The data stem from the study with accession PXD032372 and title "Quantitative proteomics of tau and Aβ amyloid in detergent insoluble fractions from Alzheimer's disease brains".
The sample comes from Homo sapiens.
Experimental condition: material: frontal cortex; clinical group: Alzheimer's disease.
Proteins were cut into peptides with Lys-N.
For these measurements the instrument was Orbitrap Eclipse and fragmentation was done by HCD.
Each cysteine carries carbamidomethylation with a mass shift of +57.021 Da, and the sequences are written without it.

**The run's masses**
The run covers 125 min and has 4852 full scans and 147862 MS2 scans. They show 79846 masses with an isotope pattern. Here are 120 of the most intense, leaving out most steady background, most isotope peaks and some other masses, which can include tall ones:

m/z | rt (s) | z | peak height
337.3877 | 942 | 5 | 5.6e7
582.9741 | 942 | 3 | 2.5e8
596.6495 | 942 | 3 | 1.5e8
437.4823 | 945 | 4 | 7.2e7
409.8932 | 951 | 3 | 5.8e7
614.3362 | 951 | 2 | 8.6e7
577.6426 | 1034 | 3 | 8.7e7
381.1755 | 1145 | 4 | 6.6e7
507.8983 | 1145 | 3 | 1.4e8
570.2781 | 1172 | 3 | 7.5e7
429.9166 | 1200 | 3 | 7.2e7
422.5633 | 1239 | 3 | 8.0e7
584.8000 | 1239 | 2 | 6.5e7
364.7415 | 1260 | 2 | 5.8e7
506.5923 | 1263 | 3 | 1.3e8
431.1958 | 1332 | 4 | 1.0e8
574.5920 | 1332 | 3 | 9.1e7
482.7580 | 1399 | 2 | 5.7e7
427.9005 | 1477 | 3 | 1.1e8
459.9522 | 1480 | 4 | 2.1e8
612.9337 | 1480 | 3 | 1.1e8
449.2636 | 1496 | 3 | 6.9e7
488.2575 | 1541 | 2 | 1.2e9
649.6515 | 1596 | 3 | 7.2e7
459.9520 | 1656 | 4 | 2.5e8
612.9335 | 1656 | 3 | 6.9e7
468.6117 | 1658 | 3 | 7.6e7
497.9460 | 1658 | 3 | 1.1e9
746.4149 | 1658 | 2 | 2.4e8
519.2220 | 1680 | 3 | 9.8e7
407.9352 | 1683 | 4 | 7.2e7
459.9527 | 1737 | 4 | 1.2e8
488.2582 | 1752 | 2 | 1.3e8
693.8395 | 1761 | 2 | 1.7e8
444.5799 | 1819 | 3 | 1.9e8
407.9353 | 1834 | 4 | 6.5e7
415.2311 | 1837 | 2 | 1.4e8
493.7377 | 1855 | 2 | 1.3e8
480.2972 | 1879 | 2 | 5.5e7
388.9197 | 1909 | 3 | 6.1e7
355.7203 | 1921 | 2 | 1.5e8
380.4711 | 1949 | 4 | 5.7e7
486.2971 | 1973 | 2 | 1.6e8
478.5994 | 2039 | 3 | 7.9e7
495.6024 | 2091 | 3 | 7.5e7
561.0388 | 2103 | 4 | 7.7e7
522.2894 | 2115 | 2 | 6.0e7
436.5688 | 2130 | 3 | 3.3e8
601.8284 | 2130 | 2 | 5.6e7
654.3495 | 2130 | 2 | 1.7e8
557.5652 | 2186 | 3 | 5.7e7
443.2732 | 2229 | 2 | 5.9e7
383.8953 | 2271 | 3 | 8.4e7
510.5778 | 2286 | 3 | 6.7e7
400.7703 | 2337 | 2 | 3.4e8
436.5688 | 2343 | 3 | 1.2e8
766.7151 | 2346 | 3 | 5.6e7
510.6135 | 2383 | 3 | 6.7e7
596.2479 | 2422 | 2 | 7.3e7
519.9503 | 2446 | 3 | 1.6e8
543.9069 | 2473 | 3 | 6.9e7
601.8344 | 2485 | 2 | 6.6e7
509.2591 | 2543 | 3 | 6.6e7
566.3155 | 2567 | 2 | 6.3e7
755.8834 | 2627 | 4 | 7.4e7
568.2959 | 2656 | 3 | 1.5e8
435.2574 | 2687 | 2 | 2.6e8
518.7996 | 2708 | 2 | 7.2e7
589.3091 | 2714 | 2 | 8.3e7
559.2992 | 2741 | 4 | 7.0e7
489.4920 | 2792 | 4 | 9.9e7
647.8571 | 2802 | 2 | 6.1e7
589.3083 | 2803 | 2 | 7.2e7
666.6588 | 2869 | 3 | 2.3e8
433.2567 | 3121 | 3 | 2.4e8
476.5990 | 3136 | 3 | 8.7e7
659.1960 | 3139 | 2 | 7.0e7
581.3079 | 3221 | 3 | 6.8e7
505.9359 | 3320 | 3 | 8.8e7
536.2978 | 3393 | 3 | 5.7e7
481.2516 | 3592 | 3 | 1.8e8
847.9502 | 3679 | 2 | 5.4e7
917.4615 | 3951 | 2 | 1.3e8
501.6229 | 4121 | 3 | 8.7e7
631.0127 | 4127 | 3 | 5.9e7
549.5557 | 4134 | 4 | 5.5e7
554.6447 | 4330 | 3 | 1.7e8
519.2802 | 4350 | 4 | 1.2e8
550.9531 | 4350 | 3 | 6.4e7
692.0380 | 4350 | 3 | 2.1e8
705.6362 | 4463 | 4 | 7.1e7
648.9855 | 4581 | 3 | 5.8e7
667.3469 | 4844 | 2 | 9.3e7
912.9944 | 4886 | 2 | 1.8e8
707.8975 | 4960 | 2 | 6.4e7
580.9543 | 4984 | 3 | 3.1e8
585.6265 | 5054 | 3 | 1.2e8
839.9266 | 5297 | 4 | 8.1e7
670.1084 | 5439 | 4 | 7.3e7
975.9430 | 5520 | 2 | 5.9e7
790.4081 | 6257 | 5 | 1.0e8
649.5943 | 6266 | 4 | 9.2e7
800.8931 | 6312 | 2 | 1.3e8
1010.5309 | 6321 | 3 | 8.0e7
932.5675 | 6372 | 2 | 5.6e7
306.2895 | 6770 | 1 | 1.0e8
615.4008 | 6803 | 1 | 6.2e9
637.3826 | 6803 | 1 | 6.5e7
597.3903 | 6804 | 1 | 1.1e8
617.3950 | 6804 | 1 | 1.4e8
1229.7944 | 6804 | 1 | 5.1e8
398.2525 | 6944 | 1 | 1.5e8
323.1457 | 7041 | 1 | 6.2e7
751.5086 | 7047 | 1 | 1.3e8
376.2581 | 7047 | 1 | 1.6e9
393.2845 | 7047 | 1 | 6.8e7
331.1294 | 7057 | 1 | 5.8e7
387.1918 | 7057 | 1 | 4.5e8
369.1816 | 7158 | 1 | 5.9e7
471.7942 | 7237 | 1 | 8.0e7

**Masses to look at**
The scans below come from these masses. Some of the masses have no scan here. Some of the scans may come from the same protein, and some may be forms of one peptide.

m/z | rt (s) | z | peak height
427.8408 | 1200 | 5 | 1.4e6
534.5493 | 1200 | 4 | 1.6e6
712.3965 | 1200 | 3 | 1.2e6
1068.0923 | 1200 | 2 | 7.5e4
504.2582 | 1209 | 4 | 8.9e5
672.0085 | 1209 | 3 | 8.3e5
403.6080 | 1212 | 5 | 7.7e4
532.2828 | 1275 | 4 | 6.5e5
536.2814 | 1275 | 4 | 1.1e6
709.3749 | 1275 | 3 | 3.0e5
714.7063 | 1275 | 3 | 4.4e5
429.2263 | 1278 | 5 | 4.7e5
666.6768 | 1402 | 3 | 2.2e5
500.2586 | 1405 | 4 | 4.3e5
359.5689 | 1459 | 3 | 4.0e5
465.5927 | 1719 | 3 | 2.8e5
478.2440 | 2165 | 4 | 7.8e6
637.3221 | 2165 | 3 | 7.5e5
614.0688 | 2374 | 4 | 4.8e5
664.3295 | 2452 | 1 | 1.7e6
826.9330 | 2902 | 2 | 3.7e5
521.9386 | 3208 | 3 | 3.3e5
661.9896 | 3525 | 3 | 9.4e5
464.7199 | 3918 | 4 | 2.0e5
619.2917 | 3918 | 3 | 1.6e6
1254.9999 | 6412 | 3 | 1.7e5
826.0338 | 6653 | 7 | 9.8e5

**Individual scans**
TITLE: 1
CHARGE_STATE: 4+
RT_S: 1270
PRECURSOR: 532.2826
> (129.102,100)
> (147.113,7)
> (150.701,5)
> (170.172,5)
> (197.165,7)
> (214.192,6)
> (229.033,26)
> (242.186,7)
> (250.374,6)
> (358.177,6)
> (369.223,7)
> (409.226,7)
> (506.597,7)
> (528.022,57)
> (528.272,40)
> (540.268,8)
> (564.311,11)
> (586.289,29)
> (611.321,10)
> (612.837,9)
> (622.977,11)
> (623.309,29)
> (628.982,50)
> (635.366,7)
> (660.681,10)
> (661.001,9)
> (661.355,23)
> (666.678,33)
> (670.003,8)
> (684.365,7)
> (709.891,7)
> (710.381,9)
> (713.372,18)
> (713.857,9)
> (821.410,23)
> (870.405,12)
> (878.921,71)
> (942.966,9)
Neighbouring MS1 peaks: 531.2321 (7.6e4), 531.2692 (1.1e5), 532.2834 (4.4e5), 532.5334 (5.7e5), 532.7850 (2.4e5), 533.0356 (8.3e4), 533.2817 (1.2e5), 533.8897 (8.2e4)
Peaks accounted for: 147.113 = y1 +K, 409.226 = y9³⁺, 713.372 = y11²⁺ +AE, 821.410 = y13²⁺ +SE, 878.921 = y14²⁺ +D, 586.289 = y14³⁺, 942.966 = y15²⁺ +K, 628.982 = y15³⁺, 666.678 = y16³⁺ +L, 242.186 = b2 +KL, 660.681 = b16³⁺, 129.102 = y1-H2O, 870.405 = y14-NH3²⁺, 684.365 = b6-NH3, 214.192 = a2, 528.022 = prec-NH3⁴⁺, 528.272 = prec-NH3⁴⁺ 13C
Hits:
  KLKDSEAELQRRHEQMK: 90%
Source protein: Septin-7 (SEPTIN7, Q16181)

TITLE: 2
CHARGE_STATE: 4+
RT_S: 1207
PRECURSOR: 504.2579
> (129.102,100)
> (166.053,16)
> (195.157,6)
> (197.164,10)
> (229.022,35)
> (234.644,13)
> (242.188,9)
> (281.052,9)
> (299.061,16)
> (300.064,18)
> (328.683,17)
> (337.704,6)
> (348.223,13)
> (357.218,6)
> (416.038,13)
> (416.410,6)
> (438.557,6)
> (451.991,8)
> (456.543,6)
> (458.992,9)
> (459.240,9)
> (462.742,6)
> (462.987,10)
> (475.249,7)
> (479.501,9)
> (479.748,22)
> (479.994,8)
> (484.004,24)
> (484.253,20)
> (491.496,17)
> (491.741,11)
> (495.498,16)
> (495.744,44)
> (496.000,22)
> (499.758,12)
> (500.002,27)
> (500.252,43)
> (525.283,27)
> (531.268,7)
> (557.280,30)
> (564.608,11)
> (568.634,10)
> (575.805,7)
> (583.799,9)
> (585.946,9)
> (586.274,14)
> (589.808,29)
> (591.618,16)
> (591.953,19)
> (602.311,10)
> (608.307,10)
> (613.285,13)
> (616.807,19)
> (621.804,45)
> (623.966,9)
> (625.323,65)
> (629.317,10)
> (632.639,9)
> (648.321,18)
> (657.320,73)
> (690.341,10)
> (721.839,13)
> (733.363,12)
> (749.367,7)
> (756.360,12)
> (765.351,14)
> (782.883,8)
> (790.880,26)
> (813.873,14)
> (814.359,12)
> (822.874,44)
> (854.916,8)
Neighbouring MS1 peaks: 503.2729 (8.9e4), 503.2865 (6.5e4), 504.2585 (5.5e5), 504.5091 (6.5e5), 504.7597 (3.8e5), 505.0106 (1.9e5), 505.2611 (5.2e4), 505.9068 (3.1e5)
Compared with scan 1, this peptide measures about 112.10 Da lighter. The peaks in common include that scan's b2. Shifted by that mass, divided by the ion's charge: that scan's y11²⁺ to 657.320 (y10²⁺ here), y13²⁺ to 765.351 (y12²⁺ here), y14²⁺ to 822.874 (y13²⁺ here), y15³⁺ to 591.618 (y14³⁺ here), y16³⁺ to 629.317 (y15³⁺ here).
Peaks accounted for: 166.053 = y1 +M[Oxidation], 557.280 = y8²⁺, 621.804 = y9²⁺ +E, 657.320 = y10²⁺ +A, 438.557 = y10³⁺, 721.839 = y11²⁺ +E, 765.351 = y12²⁺ +S, 822.874 = y13²⁺ +D, 591.618 = y14³⁺ +K, 629.317 = y15³⁺ +L, 242.188 = b2 +KL, 491.741 = y7-H2O²⁺, 525.283 = y8-CH4SO²⁺, 589.808 = y9-CH4SO²⁺, 613.285 = y9-NH3²⁺, 625.323 = y10-CH4SO²⁺, 648.321 = y10-H2O²⁺, 733.363 = y12-CH4SO²⁺, 756.360 = y12-H2O²⁺, 790.880 = y13-CH4SO²⁺, 813.873 = y13-H2O²⁺, 814.359 = y13-NH3²⁺, 234.644 = b4-NH3²⁺, 499.758 = prec-H2O⁴⁺, 500.002 = prec-NH3⁴⁺, 500.252 = prec-NH3⁴⁺ 13C, 591.953 = y14³⁺ 13C
Hits:
  KLKDSEAELQRRHEQM[Oxidation]: 99%
Source protein: Septin-7 (SEPTIN7, Q16181)

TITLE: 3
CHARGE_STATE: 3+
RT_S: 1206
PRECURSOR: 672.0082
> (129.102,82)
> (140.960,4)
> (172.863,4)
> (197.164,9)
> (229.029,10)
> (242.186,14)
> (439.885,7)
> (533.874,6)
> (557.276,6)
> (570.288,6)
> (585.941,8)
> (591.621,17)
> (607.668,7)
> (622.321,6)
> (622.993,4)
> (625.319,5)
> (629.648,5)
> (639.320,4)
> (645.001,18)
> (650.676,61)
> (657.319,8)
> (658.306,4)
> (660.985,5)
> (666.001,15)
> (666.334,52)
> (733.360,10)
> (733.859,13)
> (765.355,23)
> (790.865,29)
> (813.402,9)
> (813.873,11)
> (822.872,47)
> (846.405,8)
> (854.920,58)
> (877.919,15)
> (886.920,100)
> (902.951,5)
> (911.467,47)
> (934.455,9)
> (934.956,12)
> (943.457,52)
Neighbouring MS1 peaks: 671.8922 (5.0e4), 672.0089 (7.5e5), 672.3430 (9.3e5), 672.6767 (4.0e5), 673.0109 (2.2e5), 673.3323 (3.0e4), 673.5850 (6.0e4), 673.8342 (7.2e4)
Same neutral mass as scan 2, at another charge and at about the same time. Shared peaks include scan 2's b2, y8²⁺, y10²⁺, y12²⁺ and y13²⁺.
Peaks accounted for: 557.276 = y8²⁺, 657.319 = y10²⁺ +AE, 765.355 = y12²⁺ +SE, 822.872 = y13²⁺ +D, 886.920 = y14²⁺ +K, 943.457 = y15²⁺ +L, 242.186 = b2 +KL, 625.319 = y10-CH4SO²⁺, 733.360 = y12-CH4SO²⁺, 790.865 = y13-CH4SO²⁺, 813.873 = y13-H2O²⁺, 854.920 = y14-CH4SO²⁺, 877.919 = y14-H2O²⁺, 934.455 = y15-H2O²⁺, 934.956 = y15-NH3²⁺, 650.676 = prec-CH4SO³⁺, 666.001 = prec-H2O³⁺, 666.334 = prec-NH3³⁺, 733.859 = y12-CH4SO²⁺ 13C
Hits:
  KLKDSEAELQRRHEQM[Oxidation]: 90%
Source protein: Septin-7 (SEPTIN7, Q16181)

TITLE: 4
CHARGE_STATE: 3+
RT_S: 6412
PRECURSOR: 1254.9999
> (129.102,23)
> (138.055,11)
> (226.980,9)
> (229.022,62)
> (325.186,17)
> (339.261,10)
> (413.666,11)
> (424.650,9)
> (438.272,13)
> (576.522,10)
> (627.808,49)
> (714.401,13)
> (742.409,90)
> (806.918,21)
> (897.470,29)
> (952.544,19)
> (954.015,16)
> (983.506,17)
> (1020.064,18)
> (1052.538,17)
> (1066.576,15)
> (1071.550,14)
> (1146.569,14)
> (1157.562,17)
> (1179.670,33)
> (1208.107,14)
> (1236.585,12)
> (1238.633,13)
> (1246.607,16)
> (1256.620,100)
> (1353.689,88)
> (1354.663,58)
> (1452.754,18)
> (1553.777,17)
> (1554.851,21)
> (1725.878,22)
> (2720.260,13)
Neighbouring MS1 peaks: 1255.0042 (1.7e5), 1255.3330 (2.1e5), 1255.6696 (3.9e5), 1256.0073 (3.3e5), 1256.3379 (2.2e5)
Peaks accounted for: 1157.562 = y10, 627.808 = y11²⁺ +P, 1353.689 = y12 +V, 1452.754 = y13 +V, 1553.777 = y14 +T, 1725.878 = y16 +TA, 742.409 = b8, 952.544 = b10 +PI, 1066.576 = b11 +N, 1179.670 = b12 +I, 1236.585 = y11-H2O, 897.470 = b18-H2O²⁺, 954.015 = b19-H2O²⁺, 325.186 = internal PIN, 438.272 = internal IPIN
Hits:
  KVGSAADIPINISETDLSLLTATVVPPSGREEPCLL: 90%
Source protein: Filamin-A (FLNA, P21333)

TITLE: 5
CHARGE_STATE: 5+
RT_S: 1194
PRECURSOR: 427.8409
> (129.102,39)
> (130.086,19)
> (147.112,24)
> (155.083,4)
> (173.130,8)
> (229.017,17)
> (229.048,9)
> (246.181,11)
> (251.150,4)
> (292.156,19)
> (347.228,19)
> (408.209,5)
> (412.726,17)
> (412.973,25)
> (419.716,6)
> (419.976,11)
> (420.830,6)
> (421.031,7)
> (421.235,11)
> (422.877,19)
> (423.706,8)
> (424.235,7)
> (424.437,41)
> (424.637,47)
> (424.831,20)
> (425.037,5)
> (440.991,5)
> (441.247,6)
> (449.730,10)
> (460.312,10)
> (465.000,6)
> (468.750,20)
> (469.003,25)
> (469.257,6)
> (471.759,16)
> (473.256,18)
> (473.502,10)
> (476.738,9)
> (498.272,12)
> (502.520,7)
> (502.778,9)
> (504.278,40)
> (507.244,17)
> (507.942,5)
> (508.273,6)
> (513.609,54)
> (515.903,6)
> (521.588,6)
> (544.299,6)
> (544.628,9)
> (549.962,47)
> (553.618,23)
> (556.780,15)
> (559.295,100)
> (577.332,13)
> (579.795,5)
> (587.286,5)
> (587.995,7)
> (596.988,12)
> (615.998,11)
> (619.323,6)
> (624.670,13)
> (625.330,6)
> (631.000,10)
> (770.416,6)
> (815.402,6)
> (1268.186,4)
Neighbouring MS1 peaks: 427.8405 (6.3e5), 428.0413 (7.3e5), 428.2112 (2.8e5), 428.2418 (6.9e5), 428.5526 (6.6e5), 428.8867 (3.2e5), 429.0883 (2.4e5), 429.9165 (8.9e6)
Peaks accounted for: 147.112 = y1 +K, 246.181 = y2 +V, 347.228 = y3 +T, 460.312 = y4 +L, 471.759 = b8²⁺, 513.609 = b14³⁺, 559.295 = b15³⁺ +H, 596.988 = b16³⁺ +L, 129.102 = y1-H2O, 130.086 = y1-NH3, 424.235 = prec-H2O⁵⁺, 424.437 = prec-NH3⁵⁺, 424.637 = prec-NH3⁵⁺ 13C
Hits:
  KRAVSREDSQRPGAHLTVK: 90%
Source protein: Heterogeneous nuclear ribonucleoprotein A1 (HNRNPA1, P09651) (or a close relative)

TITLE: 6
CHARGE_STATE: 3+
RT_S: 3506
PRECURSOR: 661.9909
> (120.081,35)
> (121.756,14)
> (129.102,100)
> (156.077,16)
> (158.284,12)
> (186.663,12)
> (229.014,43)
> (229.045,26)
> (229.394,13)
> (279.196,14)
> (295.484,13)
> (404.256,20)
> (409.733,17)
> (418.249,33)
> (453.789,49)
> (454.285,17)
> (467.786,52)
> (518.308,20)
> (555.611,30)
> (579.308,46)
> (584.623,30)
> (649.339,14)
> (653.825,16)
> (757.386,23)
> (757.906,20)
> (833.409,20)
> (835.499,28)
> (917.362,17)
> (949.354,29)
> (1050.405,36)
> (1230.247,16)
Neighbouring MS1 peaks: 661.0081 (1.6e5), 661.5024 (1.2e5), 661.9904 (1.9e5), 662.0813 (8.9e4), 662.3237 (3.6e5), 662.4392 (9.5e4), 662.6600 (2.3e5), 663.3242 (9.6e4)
Peaks accounted for: 949.354 = y8, 1050.405 = y9 +T, 129.102 = b2²⁺ +KK, 835.499 = b7, 418.249 = b7²⁺, 467.786 = b8²⁺ +V, 518.308 = b9²⁺ +T, 409.733 = b7-NH3²⁺, 120.081 = imm. F
Hits:
  KKRGFAFVTFDDHDSVD: 90%
Source protein: Heterogeneous nuclear ribonucleoprotein A1 (HNRNPA1, P09651) (or a close relative)

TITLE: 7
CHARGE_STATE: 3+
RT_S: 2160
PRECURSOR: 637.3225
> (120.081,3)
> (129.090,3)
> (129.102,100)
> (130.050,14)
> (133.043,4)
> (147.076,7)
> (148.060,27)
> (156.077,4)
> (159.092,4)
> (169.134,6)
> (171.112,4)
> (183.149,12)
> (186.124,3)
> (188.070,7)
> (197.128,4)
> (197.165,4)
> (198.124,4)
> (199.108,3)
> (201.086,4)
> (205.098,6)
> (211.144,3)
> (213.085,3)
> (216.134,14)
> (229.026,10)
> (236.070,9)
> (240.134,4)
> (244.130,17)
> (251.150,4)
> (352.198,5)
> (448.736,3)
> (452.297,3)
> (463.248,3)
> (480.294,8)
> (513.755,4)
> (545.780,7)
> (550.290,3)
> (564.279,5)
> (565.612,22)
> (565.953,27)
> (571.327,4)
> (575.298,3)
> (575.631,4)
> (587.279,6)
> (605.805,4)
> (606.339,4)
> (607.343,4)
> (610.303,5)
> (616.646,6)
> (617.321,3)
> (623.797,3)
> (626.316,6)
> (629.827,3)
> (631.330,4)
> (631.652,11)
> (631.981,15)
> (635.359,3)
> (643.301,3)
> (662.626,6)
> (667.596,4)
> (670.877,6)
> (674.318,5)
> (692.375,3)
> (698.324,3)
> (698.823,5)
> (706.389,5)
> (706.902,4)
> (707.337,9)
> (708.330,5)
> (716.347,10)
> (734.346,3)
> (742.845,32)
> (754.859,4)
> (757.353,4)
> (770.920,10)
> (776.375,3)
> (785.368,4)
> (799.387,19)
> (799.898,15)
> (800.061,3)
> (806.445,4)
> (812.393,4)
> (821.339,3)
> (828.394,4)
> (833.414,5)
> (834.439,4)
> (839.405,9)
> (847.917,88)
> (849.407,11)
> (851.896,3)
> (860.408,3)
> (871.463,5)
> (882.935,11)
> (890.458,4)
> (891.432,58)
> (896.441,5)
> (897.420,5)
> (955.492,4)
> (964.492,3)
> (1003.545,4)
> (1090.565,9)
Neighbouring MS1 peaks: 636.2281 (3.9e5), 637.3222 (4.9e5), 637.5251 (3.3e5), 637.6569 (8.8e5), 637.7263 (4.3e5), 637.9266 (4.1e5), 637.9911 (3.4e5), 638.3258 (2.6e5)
Peaks accounted for: 448.736 = y7²⁺, 643.301 = y10²⁺ +MEE, 707.337 = y11²⁺ +Q, 742.845 = y12²⁺ +A, 799.387 = y13²⁺ +L, 847.917 = y14²⁺ +P, 565.612 = y14³⁺, 891.432 = y15²⁺ +S, 216.134 = b2 +KS, 171.112 = y2-H2O, 698.324 = y11-H2O²⁺, 698.823 = y11-NH3²⁺, 839.405 = y14-NH3²⁺, 198.124 = b2-H2O, 199.108 = b2-NH3, 631.652 = prec-NH3³⁺, 631.981 = prec-NH3³⁺ 13C
Hits:
  KSPLAQMEEERREHVA: 90%
Source protein: Septin-7 (SEPTIN7, Q16181)

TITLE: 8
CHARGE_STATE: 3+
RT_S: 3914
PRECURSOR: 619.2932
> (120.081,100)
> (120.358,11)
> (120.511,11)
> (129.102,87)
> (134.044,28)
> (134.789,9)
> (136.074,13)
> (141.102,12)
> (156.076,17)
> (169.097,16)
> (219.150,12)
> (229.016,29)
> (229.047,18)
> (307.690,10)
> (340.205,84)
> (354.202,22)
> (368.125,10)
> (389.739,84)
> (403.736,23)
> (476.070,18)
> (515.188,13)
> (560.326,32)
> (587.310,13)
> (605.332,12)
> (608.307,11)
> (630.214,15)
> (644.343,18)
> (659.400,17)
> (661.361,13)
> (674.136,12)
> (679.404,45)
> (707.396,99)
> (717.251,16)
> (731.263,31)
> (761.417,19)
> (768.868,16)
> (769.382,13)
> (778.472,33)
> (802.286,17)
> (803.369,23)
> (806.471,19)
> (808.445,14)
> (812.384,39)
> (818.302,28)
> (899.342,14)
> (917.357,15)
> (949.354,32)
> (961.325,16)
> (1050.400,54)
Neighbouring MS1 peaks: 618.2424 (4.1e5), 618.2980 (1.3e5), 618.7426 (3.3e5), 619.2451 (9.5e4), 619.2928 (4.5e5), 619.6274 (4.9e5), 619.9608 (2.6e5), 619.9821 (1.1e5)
Against scan 6, this peptide measures about 128.09 Da lighter. The peaks in common include that scan's y8 and y9. Moved by the same mass, divided by the ion's charge: that scan's b7 to 707.396 (b6 here), b7²⁺ to 354.202 (b6²⁺ here), b8²⁺ to 403.736 (b7²⁺ here).
Peaks accounted for: 134.044 = y1 +D, 802.286 = y7, 949.354 = y8 +F, 1050.400 = y9 +T, 560.326 = b5, 707.396 = b6 +F, 354.202 = b6²⁺, 806.471 = b7 +V, 403.736 = b7²⁺, 768.868 = b13²⁺, 812.384 = b14²⁺ +S, 803.369 = b14-H2O²⁺, 679.404 = a6, 778.472 = a7, 515.188 = internal FDDH, 120.081 = imm. F
Hits:
  KRGFAFVTFDDHDSVD: 99%
Source protein: Heterogeneous nuclear ribonucleoprotein A1 (HNRNPA1, P09651) (or a close relative)

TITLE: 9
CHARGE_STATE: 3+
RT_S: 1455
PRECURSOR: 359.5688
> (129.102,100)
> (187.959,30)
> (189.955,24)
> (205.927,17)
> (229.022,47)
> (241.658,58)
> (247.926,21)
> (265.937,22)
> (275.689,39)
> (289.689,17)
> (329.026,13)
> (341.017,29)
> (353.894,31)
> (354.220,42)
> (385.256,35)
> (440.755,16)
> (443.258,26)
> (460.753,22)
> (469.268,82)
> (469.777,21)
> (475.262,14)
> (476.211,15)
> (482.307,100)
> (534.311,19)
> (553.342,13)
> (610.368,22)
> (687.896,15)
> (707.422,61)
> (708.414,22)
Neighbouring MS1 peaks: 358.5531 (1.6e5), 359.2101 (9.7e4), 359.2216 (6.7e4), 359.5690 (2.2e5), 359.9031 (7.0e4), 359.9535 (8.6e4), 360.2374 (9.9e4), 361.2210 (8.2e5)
Peaks accounted for: 385.256 = y3 +LRP, 482.307 = y4 +P, 241.658 = y4²⁺, 553.342 = y5 +A, 610.368 = y6 +G, 707.422 = y7 +P, 354.220 = y7²⁺, 289.689 = b6-NH3²⁺, 353.894 = prec-NH3³⁺
Hits:
  KLKPGAPLRP: 99%
Source protein: Filamin-A (FLNA, P21333)

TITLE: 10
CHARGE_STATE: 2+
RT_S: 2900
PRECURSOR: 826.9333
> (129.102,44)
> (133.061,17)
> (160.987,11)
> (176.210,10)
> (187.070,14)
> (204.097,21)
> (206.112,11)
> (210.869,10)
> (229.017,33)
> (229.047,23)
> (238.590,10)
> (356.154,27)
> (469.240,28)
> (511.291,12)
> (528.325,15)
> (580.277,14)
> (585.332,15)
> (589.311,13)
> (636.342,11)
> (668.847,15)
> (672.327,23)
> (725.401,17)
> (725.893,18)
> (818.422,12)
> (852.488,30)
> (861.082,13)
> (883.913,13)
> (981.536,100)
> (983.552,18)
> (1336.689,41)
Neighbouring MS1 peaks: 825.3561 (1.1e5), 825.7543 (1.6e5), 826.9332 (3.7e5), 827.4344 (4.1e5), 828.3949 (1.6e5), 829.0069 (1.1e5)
Peaks accounted for: 133.061 = y1 +N, 204.097 = y2 +A, 672.327 = y7, 585.332 = b6, 852.488 = b9 +PGL, 981.536 = b10 +E, 1336.689 = b14, 668.847 = b14²⁺, 187.070 = y2-NH3, 511.291 = b5-NH3, 818.422 = prec-NH3²⁺, 356.154 = internal PSGN, 469.240 = internal PSGNI
Hits:
  KVTAQGPGLEPSGNIAN: 90%
Source protein: Filamin-A (FLNA, P21333)

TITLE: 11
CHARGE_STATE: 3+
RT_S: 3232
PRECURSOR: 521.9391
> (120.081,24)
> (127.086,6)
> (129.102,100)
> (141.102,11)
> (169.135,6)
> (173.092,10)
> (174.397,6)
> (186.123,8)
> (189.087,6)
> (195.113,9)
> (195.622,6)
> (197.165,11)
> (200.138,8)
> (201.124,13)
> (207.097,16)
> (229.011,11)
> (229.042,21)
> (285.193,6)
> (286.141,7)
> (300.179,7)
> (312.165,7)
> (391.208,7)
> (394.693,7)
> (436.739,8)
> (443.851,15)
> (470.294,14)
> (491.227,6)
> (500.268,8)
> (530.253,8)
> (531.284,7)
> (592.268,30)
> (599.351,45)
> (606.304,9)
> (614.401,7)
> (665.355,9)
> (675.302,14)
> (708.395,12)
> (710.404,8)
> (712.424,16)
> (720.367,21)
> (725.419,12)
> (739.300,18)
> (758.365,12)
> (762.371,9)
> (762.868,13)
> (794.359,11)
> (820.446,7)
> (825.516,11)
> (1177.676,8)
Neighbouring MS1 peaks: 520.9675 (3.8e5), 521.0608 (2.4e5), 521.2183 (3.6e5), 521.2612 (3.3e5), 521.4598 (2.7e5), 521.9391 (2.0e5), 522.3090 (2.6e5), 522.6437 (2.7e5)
Peaks accounted for: 491.227 = y5, 592.268 = y6 +T, 739.300 = y7 +M[Oxidation], 470.294 = b4, 712.424 = b6 +IE, 825.516 = b7 +I, 675.302 = y7-CH4SO
Hits:
  KIEVIEIM[Oxidation]TDRGSG: 90%
Source protein: Heterogeneous nuclear ribonucleoprotein A1 (HNRNPA1, P09651) (or a close relative)

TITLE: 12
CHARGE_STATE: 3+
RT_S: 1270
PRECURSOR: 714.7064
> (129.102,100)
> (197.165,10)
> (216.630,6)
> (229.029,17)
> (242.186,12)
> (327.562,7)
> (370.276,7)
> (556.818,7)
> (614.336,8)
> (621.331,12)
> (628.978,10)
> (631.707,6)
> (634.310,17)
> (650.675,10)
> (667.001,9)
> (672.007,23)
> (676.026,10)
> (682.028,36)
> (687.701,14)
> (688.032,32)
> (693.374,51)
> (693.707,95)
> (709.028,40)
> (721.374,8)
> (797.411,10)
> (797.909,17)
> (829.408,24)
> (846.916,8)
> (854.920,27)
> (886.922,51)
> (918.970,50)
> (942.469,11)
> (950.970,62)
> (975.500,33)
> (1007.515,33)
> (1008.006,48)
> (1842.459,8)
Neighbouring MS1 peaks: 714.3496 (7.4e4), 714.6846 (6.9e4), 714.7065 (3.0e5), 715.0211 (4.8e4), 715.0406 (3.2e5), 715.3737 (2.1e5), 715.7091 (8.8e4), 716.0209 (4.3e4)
Against scan 1, this peptide measures about 16.00 Da heavier. Recurring here: that scan's b2. Moved by the same mass, divided by the ion's charge: that scan's y11²⁺ to 721.374, y13²⁺ to 829.408, y14²⁺ to 886.922, y15²⁺ to 950.970, y16³⁺ to 672.007.
Peaks accounted for: 621.331 = y9²⁺, 721.374 = y11²⁺ +AE, 829.408 = y13²⁺ +SE, 886.922 = y14²⁺ +D, 950.970 = y15²⁺ +K, 1007.515 = y16²⁺ +L, 672.007 = y16³⁺, 242.186 = b2 +KL, 129.102 = y1-H2O, 797.411 = y13-CH4SO²⁺, 854.920 = y14-CH4SO²⁺, 918.970 = y15-CH4SO²⁺, 693.374 = prec-CH4SO³⁺, 709.028 = prec-NH3³⁺, 693.707 = prec-CH4SO³⁺ 13C, 797.909 = y13-CH4SO²⁺ 13C
Hits:
  KLKDSEAELQRRHEQM[Oxidation]K: 90%
Source protein: Septin-7 (SEPTIN7, Q16181)

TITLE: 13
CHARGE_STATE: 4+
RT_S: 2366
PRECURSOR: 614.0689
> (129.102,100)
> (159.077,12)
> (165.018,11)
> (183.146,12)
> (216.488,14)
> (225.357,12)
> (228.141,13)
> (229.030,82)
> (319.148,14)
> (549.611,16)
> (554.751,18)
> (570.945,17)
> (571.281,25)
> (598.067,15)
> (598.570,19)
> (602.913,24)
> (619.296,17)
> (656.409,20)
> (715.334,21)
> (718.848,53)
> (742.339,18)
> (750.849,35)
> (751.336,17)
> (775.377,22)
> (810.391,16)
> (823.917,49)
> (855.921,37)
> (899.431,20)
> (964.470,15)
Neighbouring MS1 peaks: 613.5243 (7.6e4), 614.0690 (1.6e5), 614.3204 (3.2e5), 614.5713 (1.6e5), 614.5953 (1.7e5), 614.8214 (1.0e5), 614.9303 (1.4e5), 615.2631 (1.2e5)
Peaks accounted for: 715.334 = y11²⁺, 750.849 = y12²⁺ +A, 855.921 = y14²⁺ +PL, 570.945 = y14³⁺, 899.431 = y15²⁺ +S, 656.409 = b6, 718.848 = y12-CH4SO²⁺, 742.339 = y12-NH3²⁺, 823.917 = y14-CH4SO²⁺, 598.067 = prec-CH4SO⁴⁺, 571.281 = y14³⁺ 13C
Hits:
  KGQLTKSPLAQM[Oxidation]EEERREHVA: 60%
Source protein: Septin-7 (SEPTIN7, Q16181), if the peptide is right

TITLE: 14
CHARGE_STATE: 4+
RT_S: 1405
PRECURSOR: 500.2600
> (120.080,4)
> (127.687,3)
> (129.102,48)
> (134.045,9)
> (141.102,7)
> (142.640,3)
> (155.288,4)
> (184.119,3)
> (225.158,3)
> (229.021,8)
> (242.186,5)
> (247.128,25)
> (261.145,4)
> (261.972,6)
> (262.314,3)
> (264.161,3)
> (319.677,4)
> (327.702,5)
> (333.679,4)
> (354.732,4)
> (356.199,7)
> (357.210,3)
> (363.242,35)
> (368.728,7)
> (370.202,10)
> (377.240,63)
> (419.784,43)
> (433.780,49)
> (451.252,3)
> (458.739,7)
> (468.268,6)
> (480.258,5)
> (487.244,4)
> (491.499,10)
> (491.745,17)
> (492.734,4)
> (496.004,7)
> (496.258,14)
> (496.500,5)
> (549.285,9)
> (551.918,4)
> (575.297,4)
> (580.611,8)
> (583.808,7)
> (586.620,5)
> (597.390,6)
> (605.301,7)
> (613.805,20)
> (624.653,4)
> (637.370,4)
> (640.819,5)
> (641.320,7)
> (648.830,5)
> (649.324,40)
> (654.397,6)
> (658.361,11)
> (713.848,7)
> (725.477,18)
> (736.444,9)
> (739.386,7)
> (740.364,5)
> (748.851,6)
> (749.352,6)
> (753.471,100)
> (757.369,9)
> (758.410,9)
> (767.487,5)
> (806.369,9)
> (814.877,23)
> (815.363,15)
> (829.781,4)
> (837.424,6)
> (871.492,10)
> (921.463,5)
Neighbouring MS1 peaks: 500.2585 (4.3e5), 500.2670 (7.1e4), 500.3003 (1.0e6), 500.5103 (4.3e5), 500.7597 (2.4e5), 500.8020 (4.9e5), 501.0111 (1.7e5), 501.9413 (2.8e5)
Compared with scan 2, the neutral mass is about 15.99 Da lighter. Shared peaks include scan 2's b2. Shifted by that mass, divided by the ion's charge: that scan's y8²⁺ to 549.285, y9²⁺ to 613.805, y10²⁺ to 649.324, y11²⁺ to 713.848, y12²⁺ to 757.369.
Peaks accounted for: 549.285 = y8²⁺, 613.805 = y9²⁺ +E, 649.324 = y10²⁺ +A, 713.848 = y11²⁺ +E, 757.369 = y12²⁺ +S, 814.877 = y13²⁺ +D, 242.186 = b2 +KL, 605.301 = y9-NH3²⁺, 640.819 = y10-NH3²⁺, 748.851 = y12-NH3²⁺, 806.369 = y13-NH3²⁺, 225.158 = b2-NH3, 496.004 = prec-NH3⁴⁺, 496.258 = prec-NH3⁴⁺ 13C, 641.320 = y10-NH3²⁺ 13C, 749.352 = y12-NH3²⁺ 13C
Hits:
  KLKDSEAELQRRHEQM: 99%
Source protein: Septin-7 (SEPTIN7, Q16181)

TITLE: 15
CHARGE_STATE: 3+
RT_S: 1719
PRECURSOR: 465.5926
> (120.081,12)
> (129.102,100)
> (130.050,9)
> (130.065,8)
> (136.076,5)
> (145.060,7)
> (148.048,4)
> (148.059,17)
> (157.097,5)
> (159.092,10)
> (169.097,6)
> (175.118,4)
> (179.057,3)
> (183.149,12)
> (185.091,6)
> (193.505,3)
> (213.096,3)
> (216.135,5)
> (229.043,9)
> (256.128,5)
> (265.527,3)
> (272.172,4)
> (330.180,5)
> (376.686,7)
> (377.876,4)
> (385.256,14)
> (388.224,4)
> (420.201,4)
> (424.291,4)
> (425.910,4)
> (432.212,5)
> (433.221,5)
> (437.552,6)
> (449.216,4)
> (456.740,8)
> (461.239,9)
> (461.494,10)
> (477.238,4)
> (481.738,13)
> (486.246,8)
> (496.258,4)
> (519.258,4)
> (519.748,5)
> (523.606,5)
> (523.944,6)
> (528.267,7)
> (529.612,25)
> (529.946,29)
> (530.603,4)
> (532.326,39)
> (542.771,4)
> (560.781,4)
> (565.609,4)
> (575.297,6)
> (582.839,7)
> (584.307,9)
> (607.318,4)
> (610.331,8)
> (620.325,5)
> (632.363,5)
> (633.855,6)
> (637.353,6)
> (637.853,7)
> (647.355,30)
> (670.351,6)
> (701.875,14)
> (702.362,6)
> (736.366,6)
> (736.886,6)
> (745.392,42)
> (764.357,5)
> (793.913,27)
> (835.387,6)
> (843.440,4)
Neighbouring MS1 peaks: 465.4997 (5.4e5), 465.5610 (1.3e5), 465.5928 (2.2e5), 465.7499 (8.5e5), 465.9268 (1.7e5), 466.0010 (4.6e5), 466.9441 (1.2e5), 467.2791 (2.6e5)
Peaks accounted for: 620.325 = y6, 486.246 = y9²⁺ +HDV, 584.307 = y11²⁺ +PV, 424.291 = b4, 388.224 = b7²⁺ +HDV, 496.258 = b9²⁺ +TD, 575.297 = b11²⁺ +AS, 702.362 = y7-NH3, 477.238 = y9-H2O²⁺, 272.172 = b5-H2O²⁺, 330.180 = b6-NH3²⁺
Hits:
  KVPVHDVTDASKV: 60%
Source protein: Filamin-A (FLNA, P21333), if the peptide is right

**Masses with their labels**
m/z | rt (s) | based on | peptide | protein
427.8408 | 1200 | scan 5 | KRAVSREDSQRPGAHLTVK | HNRNPA1 (or a close relative)
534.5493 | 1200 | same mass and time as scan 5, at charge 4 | KRAVSREDSQRPGAHLTVK | HNRNPA1 (or a close relative)
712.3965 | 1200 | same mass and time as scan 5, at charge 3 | KRAVSREDSQRPGAHLTVK | HNRNPA1 (or a close relative)
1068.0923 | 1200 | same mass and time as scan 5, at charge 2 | KRAVSREDSQRPGAHLTVK | HNRNPA1 (or a close relative)
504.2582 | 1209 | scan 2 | KLKDSEAELQRRHEQM[Oxidation] | SEPTIN7
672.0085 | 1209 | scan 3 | KLKDSEAELQRRHEQM[Oxidation] | SEPTIN7
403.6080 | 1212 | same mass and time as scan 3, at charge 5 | KLKDSEAELQRRHEQM[Oxidation] | SEPTIN7
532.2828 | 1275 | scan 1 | KLKDSEAELQRRHEQMK | SEPTIN7
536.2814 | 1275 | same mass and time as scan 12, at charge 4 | KLKDSEAELQRRHEQM[Oxidation]K | SEPTIN7
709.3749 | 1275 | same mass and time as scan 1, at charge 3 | KLKDSEAELQRRHEQMK | SEPTIN7
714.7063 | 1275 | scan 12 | KLKDSEAELQRRHEQM[Oxidation]K | SEPTIN7
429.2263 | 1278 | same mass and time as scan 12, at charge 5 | KLKDSEAELQRRHEQM[Oxidation]K | SEPTIN7
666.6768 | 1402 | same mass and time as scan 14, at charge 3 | KLKDSEAELQRRHEQM | SEPTIN7
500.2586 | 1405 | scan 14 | KLKDSEAELQRRHEQM | SEPTIN7
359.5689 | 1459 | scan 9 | KLKPGAPLRP | FLNA
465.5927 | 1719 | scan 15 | KVPVHDVTDASKV (uncertain) | FLNA, if the peptide is right
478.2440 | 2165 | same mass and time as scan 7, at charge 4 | KSPLAQMEEERREHVA | SEPTIN7
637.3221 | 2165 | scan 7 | KSPLAQMEEERREHVA | SEPTIN7
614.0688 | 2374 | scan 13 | KGQLTKSPLAQM[Oxidation]EEERREHVA (uncertain) | SEPTIN7, if the peptide is right
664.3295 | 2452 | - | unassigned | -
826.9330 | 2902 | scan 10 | KVTAQGPGLEPSGNIAN | FLNA
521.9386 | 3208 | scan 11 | KIEVIEIM[Oxidation]TDRGSG | HNRNPA1 (or a close relative)
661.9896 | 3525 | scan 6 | KKRGFAFVTFDDHDSVD | HNRNPA1 (or a close relative)
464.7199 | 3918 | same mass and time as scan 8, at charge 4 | KRGFAFVTFDDHDSVD | HNRNPA1 (or a close relative)
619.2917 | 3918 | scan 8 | KRGFAFVTFDDHDSVD | HNRNPA1 (or a close relative)
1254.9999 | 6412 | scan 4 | KVGSAADIPINISETDLSLLTATVVPPSGREEPCLL | FLNA
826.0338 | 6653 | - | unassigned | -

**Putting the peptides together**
- Scans 1, 2, 3, 7, 12 and 14: 3 peptides of Septin-7 (SEPTIN7, Q16181). These scans cover residues 333-348 and 371-387 of its 437 residues. Scan 13 may belong here too.
- Scans 4, 9 and 10: 3 peptides of Filamin-A (FLNA, P21333). These scans cover residues 268-277, 383-399 and 1964-1999 of its 2647 residues. Scan 15 may belong here too.
- Scans 5, 6, 8 and 11: 4 peptides of Heterogeneous nuclear ribonucleoprotein A1 (HNRNPA1, P09651). These scans cover residues 87-105 and 130-160 of its 372 residues. Each could also come from a close relative.